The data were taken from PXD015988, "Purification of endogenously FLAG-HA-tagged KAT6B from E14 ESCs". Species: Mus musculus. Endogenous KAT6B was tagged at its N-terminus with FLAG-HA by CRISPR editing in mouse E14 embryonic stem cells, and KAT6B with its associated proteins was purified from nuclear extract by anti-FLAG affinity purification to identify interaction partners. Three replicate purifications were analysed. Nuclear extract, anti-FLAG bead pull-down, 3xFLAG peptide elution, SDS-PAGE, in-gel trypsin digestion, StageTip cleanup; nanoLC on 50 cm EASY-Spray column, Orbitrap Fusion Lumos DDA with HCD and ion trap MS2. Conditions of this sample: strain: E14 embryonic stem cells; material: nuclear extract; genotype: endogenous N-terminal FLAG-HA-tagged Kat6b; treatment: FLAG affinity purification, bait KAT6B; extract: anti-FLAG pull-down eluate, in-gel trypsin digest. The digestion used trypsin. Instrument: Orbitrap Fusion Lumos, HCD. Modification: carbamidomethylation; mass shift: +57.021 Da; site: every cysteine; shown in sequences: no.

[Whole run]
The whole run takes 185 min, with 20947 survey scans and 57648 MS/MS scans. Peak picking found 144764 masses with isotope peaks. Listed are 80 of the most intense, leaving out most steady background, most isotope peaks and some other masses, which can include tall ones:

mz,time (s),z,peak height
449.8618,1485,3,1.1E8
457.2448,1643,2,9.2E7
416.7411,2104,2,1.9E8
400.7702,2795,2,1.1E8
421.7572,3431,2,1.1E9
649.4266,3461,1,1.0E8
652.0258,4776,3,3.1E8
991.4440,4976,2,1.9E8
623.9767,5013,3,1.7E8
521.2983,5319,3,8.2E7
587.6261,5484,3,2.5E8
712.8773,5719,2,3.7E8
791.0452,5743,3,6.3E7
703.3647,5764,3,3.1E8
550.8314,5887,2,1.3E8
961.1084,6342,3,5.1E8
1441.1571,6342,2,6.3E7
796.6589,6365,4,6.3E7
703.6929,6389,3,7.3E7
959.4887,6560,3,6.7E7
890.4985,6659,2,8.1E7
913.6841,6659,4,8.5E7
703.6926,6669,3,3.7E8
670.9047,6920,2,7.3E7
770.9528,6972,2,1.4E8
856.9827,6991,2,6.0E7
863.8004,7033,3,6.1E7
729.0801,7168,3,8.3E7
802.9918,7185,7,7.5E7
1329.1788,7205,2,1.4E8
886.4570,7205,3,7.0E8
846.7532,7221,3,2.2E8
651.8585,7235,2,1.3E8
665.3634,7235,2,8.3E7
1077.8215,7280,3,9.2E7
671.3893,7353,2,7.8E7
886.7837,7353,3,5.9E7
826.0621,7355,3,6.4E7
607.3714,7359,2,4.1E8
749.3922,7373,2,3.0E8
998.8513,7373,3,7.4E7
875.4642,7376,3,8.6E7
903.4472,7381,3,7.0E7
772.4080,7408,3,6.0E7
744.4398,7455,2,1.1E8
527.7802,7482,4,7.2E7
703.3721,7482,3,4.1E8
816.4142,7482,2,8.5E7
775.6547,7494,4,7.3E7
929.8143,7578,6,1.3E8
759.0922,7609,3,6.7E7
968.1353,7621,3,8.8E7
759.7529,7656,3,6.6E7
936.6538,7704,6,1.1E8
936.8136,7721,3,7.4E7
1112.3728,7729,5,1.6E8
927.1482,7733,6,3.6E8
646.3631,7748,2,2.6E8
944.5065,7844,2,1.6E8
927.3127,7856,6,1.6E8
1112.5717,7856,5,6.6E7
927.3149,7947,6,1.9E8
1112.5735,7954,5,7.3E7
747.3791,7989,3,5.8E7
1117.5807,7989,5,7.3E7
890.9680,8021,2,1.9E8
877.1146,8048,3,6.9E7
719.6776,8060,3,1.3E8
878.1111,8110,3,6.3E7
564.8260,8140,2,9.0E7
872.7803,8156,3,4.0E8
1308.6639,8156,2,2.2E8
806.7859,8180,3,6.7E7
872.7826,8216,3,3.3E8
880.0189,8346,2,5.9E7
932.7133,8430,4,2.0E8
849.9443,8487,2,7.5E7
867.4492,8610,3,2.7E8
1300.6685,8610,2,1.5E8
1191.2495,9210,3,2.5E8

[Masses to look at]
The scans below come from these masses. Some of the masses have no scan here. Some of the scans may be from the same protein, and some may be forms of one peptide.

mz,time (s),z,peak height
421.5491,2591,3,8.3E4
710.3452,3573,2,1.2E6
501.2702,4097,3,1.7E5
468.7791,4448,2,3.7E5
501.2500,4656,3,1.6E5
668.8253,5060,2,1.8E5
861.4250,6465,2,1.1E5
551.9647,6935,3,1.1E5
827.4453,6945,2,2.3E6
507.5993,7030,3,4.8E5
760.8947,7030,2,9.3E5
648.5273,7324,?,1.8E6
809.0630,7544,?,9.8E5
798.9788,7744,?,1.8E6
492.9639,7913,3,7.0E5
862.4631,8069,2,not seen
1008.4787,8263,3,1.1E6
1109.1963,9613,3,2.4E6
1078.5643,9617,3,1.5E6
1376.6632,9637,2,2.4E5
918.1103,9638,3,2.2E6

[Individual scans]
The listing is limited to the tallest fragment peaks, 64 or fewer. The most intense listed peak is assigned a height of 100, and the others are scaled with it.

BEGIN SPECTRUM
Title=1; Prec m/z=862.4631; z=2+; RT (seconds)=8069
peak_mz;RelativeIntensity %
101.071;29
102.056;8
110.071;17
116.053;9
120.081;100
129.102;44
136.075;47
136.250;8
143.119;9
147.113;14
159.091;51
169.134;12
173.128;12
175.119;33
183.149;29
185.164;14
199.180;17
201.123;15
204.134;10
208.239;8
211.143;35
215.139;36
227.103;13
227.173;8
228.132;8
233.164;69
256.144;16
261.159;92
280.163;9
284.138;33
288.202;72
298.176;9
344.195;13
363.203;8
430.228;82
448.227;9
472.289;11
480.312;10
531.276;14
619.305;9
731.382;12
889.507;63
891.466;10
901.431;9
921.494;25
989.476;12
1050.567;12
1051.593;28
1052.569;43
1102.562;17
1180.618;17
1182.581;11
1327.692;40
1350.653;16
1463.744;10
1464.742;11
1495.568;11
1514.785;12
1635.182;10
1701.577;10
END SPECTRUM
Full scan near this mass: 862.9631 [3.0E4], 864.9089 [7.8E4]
Match: IFLTFLEELSTPEGK (95%)
Peaks accounted for:
147.113 → y1
204.134 → y2
430.228 → y4
531.276 → y5
989.476 → y9
1102.562 → y10
1463.744 → y13
261.159 → b2
129.102 → y1-H2O
233.164 → a2
102.056 → imm E
120.081 → imm F
1464.742 → y13 13C

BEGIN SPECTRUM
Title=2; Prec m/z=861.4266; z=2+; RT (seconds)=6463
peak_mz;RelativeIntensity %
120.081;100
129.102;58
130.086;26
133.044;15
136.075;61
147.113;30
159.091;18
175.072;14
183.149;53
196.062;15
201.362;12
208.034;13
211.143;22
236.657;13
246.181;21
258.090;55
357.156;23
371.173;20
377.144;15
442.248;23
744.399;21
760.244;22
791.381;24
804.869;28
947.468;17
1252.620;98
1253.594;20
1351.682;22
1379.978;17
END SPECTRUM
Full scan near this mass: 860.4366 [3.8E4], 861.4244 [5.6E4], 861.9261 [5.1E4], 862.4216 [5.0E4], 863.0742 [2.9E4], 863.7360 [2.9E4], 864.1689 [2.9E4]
Match: LPCVSFAGVDSLDDVK (99%)
Peaks accounted for:
147.113 → y1
246.181 → y2
791.381 → y7
947.468 → y9
1252.620 → y12
1351.682 → y13
804.869 → y15++
211.143 → b2
371.173 → b3
129.102 → y1-H2O
130.086 → y1-NH3
183.149 → a2
258.090 → PC internal
357.156 → PCV internal
120.081 → imm F
133.044 → imm C(cam)

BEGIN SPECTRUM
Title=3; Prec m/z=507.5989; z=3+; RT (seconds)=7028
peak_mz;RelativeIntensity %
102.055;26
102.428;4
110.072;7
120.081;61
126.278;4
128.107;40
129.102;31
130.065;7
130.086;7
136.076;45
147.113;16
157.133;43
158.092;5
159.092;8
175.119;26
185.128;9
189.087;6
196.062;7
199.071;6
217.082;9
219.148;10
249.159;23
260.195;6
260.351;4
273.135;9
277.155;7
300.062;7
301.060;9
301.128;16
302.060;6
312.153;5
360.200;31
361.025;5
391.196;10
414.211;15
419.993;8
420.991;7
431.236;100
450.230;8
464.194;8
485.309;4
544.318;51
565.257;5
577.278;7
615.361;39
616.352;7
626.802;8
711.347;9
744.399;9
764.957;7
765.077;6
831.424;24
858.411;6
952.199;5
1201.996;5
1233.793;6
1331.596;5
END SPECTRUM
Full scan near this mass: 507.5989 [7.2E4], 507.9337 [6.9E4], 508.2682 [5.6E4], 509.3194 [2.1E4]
Match: LYNWLSEALANAR (99%)
Peaks accounted for:
175.119 → y1
360.200 → y3
431.236 → y4
544.318 → y5
615.361 → y6
744.399 → y7
831.424 → y8
277.155 → b2
391.196 → b3
577.278 → b4
158.092 → y1-NH3
414.211 → y4-NH3
249.159 → a2
157.133 → AL-CO internal
185.128 → AL internal
189.087 → SE-CO internal
199.071 → SE-H2O internal
217.082 → SE internal
273.135 → NW-CO internal
301.128 → NW internal
464.194 → YNW internal
102.055 → imm E
136.076 → imm Y
159.092 → imm W

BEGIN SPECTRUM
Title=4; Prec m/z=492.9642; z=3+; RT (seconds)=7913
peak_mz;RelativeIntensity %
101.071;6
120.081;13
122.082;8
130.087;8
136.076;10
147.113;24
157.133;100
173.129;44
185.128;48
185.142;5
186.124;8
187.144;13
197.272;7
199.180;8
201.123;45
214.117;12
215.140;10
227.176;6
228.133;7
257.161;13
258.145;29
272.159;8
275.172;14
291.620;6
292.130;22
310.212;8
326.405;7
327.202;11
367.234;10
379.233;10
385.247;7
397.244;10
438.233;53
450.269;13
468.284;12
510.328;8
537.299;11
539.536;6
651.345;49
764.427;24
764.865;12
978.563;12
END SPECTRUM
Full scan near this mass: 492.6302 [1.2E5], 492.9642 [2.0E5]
Match: ALSLLTLLNVYQK as its M+1 isotope (99%)
Peaks accounted for:
147.113 → y1
275.172 → y2
438.233 → y3
537.299 → y4
651.345 → y5
764.427 → y6
978.563 → y8
185.128 → b2
272.159 → b3
385.247 → b4
130.087 → y1-NH3
257.161 → y2-H2O
258.145 → y2-NH3
367.234 → b4-H2O
157.133 → a2
173.129 → LS-CO internal
186.124 → NV-CO internal
187.144 → LT-CO internal
199.180 → LL-CO internal
201.123 → LS internal
214.117 → NV internal
215.140 → LT internal
227.176 → LL internal
228.133 → LN internal
292.130 → YQ internal
327.202 → LNV internal
101.071 → imm Q
136.076 → imm Y

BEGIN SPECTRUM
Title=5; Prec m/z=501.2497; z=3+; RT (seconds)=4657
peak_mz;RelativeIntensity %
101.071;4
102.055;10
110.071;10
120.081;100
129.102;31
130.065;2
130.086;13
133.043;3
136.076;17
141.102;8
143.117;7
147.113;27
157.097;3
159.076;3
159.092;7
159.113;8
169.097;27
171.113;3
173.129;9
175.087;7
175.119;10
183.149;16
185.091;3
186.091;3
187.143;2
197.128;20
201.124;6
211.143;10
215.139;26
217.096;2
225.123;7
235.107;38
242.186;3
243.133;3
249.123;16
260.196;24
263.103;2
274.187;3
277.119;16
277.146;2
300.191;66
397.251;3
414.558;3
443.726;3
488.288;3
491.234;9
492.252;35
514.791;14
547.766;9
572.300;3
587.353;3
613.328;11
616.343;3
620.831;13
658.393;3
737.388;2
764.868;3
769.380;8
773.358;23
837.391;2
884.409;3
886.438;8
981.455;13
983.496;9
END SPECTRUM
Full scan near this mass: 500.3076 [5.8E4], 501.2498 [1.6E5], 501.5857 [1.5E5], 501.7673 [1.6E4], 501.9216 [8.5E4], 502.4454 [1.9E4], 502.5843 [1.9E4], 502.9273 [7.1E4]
Match: ELFEPLCSEHLK (99%)
Peaks accounted for:
147.113 → y1
260.196 → y2
397.251 → y3
613.328 → y5
773.358 → y6
886.438 → y7
443.726 → y7++
983.496 → y8
492.252 → y8++
243.133 → b2
129.102 → y1-H2O
130.086 → y1-NH3
242.186 → y2-H2O
547.766 → y9-H2O++
225.123 → b2-H2O
102.055 → a1
215.139 → a2
183.149 → PL-CO internal
211.143 → PL internal
249.123 → FE-CO internal
277.119 → FE internal
110.071 → imm H
120.081 → imm F
133.043 → imm C(cam)

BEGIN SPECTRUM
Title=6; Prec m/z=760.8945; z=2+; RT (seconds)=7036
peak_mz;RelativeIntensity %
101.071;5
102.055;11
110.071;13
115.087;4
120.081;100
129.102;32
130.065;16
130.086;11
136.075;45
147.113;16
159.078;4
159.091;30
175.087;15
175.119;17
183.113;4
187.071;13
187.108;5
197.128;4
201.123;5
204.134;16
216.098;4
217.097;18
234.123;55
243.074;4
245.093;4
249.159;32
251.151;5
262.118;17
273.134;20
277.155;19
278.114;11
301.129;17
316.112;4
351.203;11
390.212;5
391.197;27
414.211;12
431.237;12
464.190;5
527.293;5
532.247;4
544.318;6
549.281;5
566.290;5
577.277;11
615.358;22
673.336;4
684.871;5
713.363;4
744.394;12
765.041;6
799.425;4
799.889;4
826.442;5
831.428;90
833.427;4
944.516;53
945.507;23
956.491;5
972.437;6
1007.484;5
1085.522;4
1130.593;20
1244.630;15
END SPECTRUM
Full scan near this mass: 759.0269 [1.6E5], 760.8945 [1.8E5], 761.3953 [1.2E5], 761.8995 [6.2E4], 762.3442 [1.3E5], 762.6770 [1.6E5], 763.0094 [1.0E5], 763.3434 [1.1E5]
The same neutral mass as scan 3, at another charge and at about the same time. The peaks in common include that scan's b3, b4, y1, y4, y5, y6, y7 and y8.
Match: LYNWLSEALANAR (99%)
Peaks accounted for:
175.119 → y1
431.237 → y4
544.318 → y5
615.358 → y6
744.394 → y7
831.428 → y8
944.516 → y9
1130.593 → y10
1244.630 → y11
277.155 → b2
391.197 → b3
577.277 → b4
414.211 → y4-NH3
527.293 → y5-NH3
673.336 → b5-NH3
249.159 → a2
549.281 → a4
183.113 → LS-H2O internal
201.123 → LS internal
273.134 → NW-CO internal
278.114 → YN internal
301.129 → NW internal
464.190 → YNW internal
102.055 → imm E
136.075 → imm Y
159.091 → imm W

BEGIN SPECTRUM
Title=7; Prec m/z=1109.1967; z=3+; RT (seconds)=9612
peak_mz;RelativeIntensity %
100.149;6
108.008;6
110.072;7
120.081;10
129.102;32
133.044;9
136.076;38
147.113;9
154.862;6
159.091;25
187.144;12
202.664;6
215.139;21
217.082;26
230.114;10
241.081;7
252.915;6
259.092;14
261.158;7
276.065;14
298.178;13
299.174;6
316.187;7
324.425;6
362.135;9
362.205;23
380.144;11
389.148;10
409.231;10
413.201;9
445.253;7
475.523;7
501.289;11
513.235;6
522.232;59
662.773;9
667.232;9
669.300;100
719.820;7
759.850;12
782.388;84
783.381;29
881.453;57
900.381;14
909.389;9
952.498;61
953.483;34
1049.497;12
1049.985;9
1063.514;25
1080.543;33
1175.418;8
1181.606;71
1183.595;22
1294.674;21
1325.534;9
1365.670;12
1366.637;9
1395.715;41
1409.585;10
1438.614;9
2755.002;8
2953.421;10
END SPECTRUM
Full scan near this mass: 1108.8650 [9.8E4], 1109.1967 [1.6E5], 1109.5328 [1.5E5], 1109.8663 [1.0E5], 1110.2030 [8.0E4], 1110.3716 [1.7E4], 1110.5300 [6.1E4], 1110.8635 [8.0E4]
Match: EEWKFDTLCDLYDTLTITQAVIFCNTK as its M+1 isotope (99%)
Peaks accounted for:
147.113 → y1
362.205 → y3
522.232 → y4
669.300 → y5
782.388 → y6
881.453 → y7
952.498 → y8
1080.543 → y9
1181.606 → y10
1294.674 → y11
1395.715 → y12
259.092 → b2
1049.497 → b8
662.773 → b10++
129.102 → y1-H2O
1063.514 → y9-NH3
241.081 → b2-H2O
900.381 → b14-NH3++
187.144 → TL-CO internal
215.139 → TL internal
217.082 → DT internal
230.114 → TQ internal
261.158 → IF internal
276.065 → CD internal
298.178 → TLT-H2O internal
316.187 → TLT internal
362.135 → YDT-H2O internal
380.144 → YDT internal
389.148 → LCD internal
120.081 → imm F
133.044 → imm C(cam)
136.076 → imm Y
159.091 → imm W

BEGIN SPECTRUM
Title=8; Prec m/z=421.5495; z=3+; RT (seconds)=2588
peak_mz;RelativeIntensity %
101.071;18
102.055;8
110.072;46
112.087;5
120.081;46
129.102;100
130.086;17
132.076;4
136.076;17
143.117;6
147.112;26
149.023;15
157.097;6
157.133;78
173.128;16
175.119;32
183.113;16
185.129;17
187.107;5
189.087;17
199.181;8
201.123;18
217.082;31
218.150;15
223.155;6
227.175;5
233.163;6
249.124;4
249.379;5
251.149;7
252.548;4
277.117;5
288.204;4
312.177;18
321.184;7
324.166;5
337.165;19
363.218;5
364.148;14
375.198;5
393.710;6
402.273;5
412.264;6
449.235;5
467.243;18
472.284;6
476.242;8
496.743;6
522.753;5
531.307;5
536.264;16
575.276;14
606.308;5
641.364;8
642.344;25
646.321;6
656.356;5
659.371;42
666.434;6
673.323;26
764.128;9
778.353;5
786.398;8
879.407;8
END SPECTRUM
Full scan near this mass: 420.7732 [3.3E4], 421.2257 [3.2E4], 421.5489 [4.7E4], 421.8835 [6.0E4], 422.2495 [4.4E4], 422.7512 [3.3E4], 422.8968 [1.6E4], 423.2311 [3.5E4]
Match: LSEFIHSNTSK (99%)
Peaks accounted for:
147.112 → y1
449.235 → y4
536.264 → y5
673.323 → y6
337.165 → y6++
786.398 → y7
393.710 → y7++
467.243 → y8++
575.276 → y10++
201.123 → b2
129.102 → y1-H2O
130.086 → y1-NH3
522.753 → y9-H2O++
183.113 → b2-H2O
173.128 → a2
364.148 → SEF internal
102.055 → imm E
110.072 → imm H
120.081 → imm F

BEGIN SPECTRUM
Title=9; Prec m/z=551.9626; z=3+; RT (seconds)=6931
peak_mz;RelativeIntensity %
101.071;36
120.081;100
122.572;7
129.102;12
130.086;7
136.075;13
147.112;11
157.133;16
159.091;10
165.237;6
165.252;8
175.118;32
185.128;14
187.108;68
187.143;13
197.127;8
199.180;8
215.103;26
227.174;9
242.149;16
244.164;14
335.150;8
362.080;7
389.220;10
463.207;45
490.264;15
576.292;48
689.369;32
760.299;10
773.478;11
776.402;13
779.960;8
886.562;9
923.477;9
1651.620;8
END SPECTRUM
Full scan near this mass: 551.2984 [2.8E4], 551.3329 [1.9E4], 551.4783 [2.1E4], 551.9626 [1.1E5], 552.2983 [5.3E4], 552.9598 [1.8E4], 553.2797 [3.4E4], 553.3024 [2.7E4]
Match: ITQFLQFSLIQCR (99%)
Peaks accounted for:
175.118 → y1
335.150 → y2
463.207 → y3
576.292 → y4
689.369 → y5
776.402 → y6
923.477 → y7
490.264 → b4
197.127 → b2-H2O
187.143 → a2
199.180 → LI-CO internal
227.174 → LI internal
242.149 → LQ internal
389.220 → QFL internal
101.071 → imm Q
120.081 → imm F

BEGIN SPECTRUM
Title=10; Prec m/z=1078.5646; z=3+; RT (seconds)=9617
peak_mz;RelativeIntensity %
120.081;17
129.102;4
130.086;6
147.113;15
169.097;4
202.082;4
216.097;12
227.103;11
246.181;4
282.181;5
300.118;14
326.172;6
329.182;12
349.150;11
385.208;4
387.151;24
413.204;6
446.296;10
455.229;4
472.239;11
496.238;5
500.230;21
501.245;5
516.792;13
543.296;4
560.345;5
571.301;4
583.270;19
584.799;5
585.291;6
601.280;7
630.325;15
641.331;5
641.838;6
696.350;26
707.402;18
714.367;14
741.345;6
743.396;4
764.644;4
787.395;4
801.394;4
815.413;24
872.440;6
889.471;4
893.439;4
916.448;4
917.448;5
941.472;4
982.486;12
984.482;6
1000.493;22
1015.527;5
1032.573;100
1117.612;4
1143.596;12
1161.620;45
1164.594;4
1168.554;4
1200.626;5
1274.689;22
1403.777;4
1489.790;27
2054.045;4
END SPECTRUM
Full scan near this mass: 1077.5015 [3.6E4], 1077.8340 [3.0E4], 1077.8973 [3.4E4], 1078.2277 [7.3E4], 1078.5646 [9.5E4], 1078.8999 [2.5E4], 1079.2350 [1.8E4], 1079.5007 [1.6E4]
Match: SPSDITISAQPALSNFISQLEPEVFNSLVK as its M+2 isotope (98%)
Peaks accounted for:
147.113 → y1
246.181 → y2
446.296 → y4
560.345 → y5
707.402 → y6
1032.573 → y9
516.792 → y9++
1161.620 → y10
1274.689 → y11
1489.790 → y13
387.151 → b4
500.230 → b5
601.280 → b6
714.367 → b7
801.394 → b8
872.440 → b9
1000.493 → b10
129.102 → y1-H2O
130.086 → y1-NH3
1015.527 → y9-NH3
1143.596 → y10-H2O
583.270 → b6-H2O
696.350 → b7-H2O
982.486 → b10-H2O
2054.045 → b20-NH3
472.239 → a5
169.097 → PA internal
202.082 → SN internal
216.097 → SQ internal
227.103 → EP internal
282.181 → PAL internal
300.118 → PSD internal
326.172 → PEV internal
329.182 → ISQ internal
349.150 → SNF internal
413.204 → PSDI internal
630.325 → PALSNF internal
120.081 → imm F

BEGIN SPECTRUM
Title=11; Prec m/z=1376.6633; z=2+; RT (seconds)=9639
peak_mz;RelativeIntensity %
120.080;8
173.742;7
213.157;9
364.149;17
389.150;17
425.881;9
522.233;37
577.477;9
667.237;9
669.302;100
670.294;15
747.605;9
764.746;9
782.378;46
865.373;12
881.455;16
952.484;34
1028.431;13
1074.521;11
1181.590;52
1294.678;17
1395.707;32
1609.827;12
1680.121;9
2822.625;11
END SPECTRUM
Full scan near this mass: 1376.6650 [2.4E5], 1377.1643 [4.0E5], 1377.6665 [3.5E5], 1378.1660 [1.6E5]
Match: FDTLCDLYDTLTITQAVIFCNTK (99%)
Peaks accounted for:
522.233 → y4
669.302 → y5
782.378 → y6
881.455 → y7
952.484 → y8
1181.590 → y10
1294.678 → y11
1395.707 → y12
364.149 → b3
865.373 → b7
1028.431 → b8
213.157 → VI internal
389.150 → LCD internal
120.080 → imm F

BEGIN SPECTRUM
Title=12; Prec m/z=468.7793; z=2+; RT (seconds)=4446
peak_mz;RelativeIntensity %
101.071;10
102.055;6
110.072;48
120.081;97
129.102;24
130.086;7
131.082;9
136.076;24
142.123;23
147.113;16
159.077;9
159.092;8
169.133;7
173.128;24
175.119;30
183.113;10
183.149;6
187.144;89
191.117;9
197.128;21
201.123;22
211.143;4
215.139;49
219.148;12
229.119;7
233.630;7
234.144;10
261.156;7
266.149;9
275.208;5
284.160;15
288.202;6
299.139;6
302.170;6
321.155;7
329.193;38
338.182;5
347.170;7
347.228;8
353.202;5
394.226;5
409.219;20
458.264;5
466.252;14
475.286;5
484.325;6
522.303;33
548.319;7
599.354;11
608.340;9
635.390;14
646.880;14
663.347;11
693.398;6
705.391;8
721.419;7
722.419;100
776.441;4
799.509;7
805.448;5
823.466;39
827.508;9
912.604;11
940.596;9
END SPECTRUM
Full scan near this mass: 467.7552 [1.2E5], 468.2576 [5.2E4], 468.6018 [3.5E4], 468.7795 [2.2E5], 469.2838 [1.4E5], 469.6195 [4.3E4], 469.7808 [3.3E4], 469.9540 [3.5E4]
Match: ITSLLAYR (99%)
Peaks accounted for:
175.119 → y1
338.182 → y2
409.219 → y3
522.303 → y4
635.390 → y5
722.419 → y6
823.466 → y7
215.139 → b2
302.170 → b3
321.155 → y2-NH3
705.391 → y6-NH3
353.202 → y6-NH3++
197.128 → b2-H2O
284.160 → b3-H2O
187.144 → a2
173.128 → SL-CO internal
183.113 → SL-H2O internal
201.123 → SL internal
136.076 → imm Y

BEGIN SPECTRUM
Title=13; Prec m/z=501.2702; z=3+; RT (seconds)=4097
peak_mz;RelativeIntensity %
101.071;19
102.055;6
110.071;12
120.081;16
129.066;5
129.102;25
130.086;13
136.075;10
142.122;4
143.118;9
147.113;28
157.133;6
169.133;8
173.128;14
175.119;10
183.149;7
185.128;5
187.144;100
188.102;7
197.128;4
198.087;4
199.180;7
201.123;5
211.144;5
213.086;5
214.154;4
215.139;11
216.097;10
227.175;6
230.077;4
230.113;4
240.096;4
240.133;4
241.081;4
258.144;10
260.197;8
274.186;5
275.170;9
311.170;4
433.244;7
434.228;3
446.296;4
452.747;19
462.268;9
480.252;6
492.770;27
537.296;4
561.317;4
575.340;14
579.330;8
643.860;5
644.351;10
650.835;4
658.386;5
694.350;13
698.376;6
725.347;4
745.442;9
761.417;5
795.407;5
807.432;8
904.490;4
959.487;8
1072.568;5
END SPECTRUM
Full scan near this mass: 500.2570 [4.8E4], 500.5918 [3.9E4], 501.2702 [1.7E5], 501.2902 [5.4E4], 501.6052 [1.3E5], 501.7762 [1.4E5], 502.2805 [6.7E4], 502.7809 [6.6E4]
Match: TINTINFHSVVEK (99%)
Peaks accounted for:
147.113 → y1
561.317 → y5
698.376 → y6
959.487 → y8
480.252 → y8++
1072.568 → y9
644.351 → y11++
215.139 → b2
129.102 → y1-H2O
130.086 → y1-NH3
258.144 → y2-H2O
197.128 → b2-H2O
311.170 → b3-H2O
187.144 → a2
102.055 → imm E
110.071 → imm H
120.081 → imm F

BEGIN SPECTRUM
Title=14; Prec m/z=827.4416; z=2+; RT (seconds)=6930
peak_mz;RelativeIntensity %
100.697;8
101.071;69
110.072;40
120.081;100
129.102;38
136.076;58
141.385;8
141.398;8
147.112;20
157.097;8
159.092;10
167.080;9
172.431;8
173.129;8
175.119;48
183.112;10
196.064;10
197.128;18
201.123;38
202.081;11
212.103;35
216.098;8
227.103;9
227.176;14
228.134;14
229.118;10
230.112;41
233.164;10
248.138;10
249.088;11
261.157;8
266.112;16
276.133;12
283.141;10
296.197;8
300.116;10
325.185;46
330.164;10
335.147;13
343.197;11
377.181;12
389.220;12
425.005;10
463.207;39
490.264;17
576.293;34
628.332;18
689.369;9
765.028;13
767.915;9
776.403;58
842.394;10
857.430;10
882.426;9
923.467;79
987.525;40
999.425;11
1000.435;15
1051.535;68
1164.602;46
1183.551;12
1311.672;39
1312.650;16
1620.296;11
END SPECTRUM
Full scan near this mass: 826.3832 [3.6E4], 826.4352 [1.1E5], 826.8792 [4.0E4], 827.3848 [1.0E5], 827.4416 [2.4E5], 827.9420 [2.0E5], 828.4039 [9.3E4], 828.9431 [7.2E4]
The same neutral mass as scan 9, at another charge and at about the same time. Recurring here: scan 9's b4, y1, y2, y3, y4, y5, y6 and y7.
Match: ITQFLQFSLIQCR (99%)
Peaks accounted for:
175.119 → y1
335.147 → y2
463.207 → y3
576.293 → y4
689.369 → y5
776.403 → y6
923.467 → y7
1051.535 → y8
1164.602 → y9
1311.672 → y10
343.197 → b3
490.264 → b4
197.128 → b2-H2O
325.185 → b3-H2O
173.129 → SL-CO internal
183.112 → SL-H2O internal
201.123 → SL internal
212.103 → TQ-H2O internal
227.176 → LI internal
230.112 → TQ internal
233.164 → FL-CO internal
248.138 → QF-CO internal
261.157 → FL internal
276.133 → QF internal
377.181 → TQF internal
101.071 → imm Q
120.081 → imm F

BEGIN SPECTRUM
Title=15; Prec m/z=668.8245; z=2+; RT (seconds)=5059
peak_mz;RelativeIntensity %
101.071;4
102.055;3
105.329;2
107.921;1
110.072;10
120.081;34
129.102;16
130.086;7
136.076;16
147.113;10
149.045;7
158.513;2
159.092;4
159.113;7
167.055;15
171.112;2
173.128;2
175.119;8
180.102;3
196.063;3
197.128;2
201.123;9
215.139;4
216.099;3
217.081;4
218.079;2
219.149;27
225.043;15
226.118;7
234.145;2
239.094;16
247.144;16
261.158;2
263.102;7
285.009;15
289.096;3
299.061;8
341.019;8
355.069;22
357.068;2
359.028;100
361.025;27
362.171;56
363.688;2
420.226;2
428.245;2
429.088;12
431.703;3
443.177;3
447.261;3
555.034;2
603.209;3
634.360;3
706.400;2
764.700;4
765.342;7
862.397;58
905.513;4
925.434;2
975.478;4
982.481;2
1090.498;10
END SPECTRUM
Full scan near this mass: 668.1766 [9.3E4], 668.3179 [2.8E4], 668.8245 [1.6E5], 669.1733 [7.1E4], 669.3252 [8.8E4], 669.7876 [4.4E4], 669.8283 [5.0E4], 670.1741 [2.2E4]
Match: VFDIPSEECIK (99%)
Peaks accounted for:
147.113 → y1
420.226 → y3
765.342 → y6
862.397 → y7
431.703 → y7++
975.478 → y8
1090.498 → y9
247.144 → b2
362.171 → b3
129.102 → y1-H2O
130.086 → y1-NH3
219.149 → a2
443.177 → PSEE internal
603.209 → PSEEC internal
102.055 → imm E
120.081 → imm F

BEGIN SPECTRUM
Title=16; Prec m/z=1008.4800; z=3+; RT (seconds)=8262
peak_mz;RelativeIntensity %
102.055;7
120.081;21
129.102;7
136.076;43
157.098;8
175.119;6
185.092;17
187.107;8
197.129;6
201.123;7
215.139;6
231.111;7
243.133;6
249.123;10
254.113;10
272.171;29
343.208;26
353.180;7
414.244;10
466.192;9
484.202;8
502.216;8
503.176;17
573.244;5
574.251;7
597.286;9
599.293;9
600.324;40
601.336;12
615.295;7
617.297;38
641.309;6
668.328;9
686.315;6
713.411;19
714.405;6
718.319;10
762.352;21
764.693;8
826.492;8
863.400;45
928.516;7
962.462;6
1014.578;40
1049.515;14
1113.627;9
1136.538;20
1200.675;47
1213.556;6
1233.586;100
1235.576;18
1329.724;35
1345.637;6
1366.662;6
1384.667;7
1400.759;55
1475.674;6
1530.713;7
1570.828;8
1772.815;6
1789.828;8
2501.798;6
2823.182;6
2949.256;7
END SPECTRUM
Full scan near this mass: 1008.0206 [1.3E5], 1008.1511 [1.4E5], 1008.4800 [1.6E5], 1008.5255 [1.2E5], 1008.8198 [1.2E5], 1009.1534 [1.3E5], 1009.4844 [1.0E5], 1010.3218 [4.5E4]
Match: EFEDVLNILHSSYLEPSSVTYFNYR as its M+1 isotope (65%) / EFEDVLN(deam)ILHSSYLEPSSVTYFNYR (25%)
Peaks accounted for, taking the likeliest candidate:
175.119 → y1
599.293 → y4
762.352 → y5
863.400 → y6
962.462 → y7
1049.515 → y8
1136.538 → y9
1233.586 → y10
617.297 → y10++
1384.667 → b12
503.176 → b4-H2O
597.286 → b10-NH3++
1366.662 → b12-H2O
1530.713 → b13-NH3
1772.815 → b15-NH3
102.055 → a1
249.123 → a2
157.098 → PS-CO internal
185.092 → PS internal
187.107 → SV internal
201.123 → VT internal
215.139 → LE-CO internal
243.133 → LE internal
120.081 → imm F
136.076 → imm Y

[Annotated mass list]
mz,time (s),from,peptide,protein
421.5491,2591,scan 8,LSEFIHSNTSK,Tasor
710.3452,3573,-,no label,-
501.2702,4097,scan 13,TINTINFHSVVEK,Tasor
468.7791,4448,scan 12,ITSLLAYR,Tasor
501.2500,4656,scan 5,ELFEPLCSEHLK,Tasor
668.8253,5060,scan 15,VFDIPSEECIK,Guf1
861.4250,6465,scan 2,LPCVSFAGVDSLDDVK,Tasor
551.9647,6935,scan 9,ITQFLQFSLIQCR,Tasor
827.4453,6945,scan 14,ITQFLQFSLIQCR,Tasor
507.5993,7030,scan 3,LYNWLSEALANAR,Tasor
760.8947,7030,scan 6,LYNWLSEALANAR,Tasor
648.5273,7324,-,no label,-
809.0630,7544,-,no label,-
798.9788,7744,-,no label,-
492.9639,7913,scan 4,ALSLLTLLNVYQK as its M+1 isotope,Tasor
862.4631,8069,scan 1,IFLTFLEELSTPEGK,Tasor
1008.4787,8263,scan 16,EFEDVLNILHSSYLEPSSVTYFNYR as its M+1 isotope (uncertain),Tasor
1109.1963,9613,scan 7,EEWKFDTLCDLYDTLTITQAVIFCNTK as its M+1 isotope,Eif4a3
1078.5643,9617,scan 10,SPSDITISAQPALSNFISQLEPEVFNSLVK as its M+2 isotope,Tasor
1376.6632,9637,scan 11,FDTLCDLYDTLTITQAVIFCNTK,Eif4a3
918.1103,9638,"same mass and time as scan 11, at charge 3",FDTLCDLYDTLTITQAVIFCNTK,Eif4a3

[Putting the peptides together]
- Scans 1, 2, 3, 4, 5, 6, 8, 9, 10, 12, 13, 14 and 16: 11 peptides of Protein TASOR (Tasor, Q69ZR9). These scans cover residues 117-141, 281-288, 522-534, 539-551, 764-776, 1016-1026, 1088-1099, 1148-1177, 1255-1270, 1303-1317 and 1340-1352 of its 1610 residues.
- Scans 7 and 11: 2 peptides of Eukaryotic initiation factor 4A-III (Eif4a3, Q91VC3). These scans cover residues 261-287 of its 411 residues.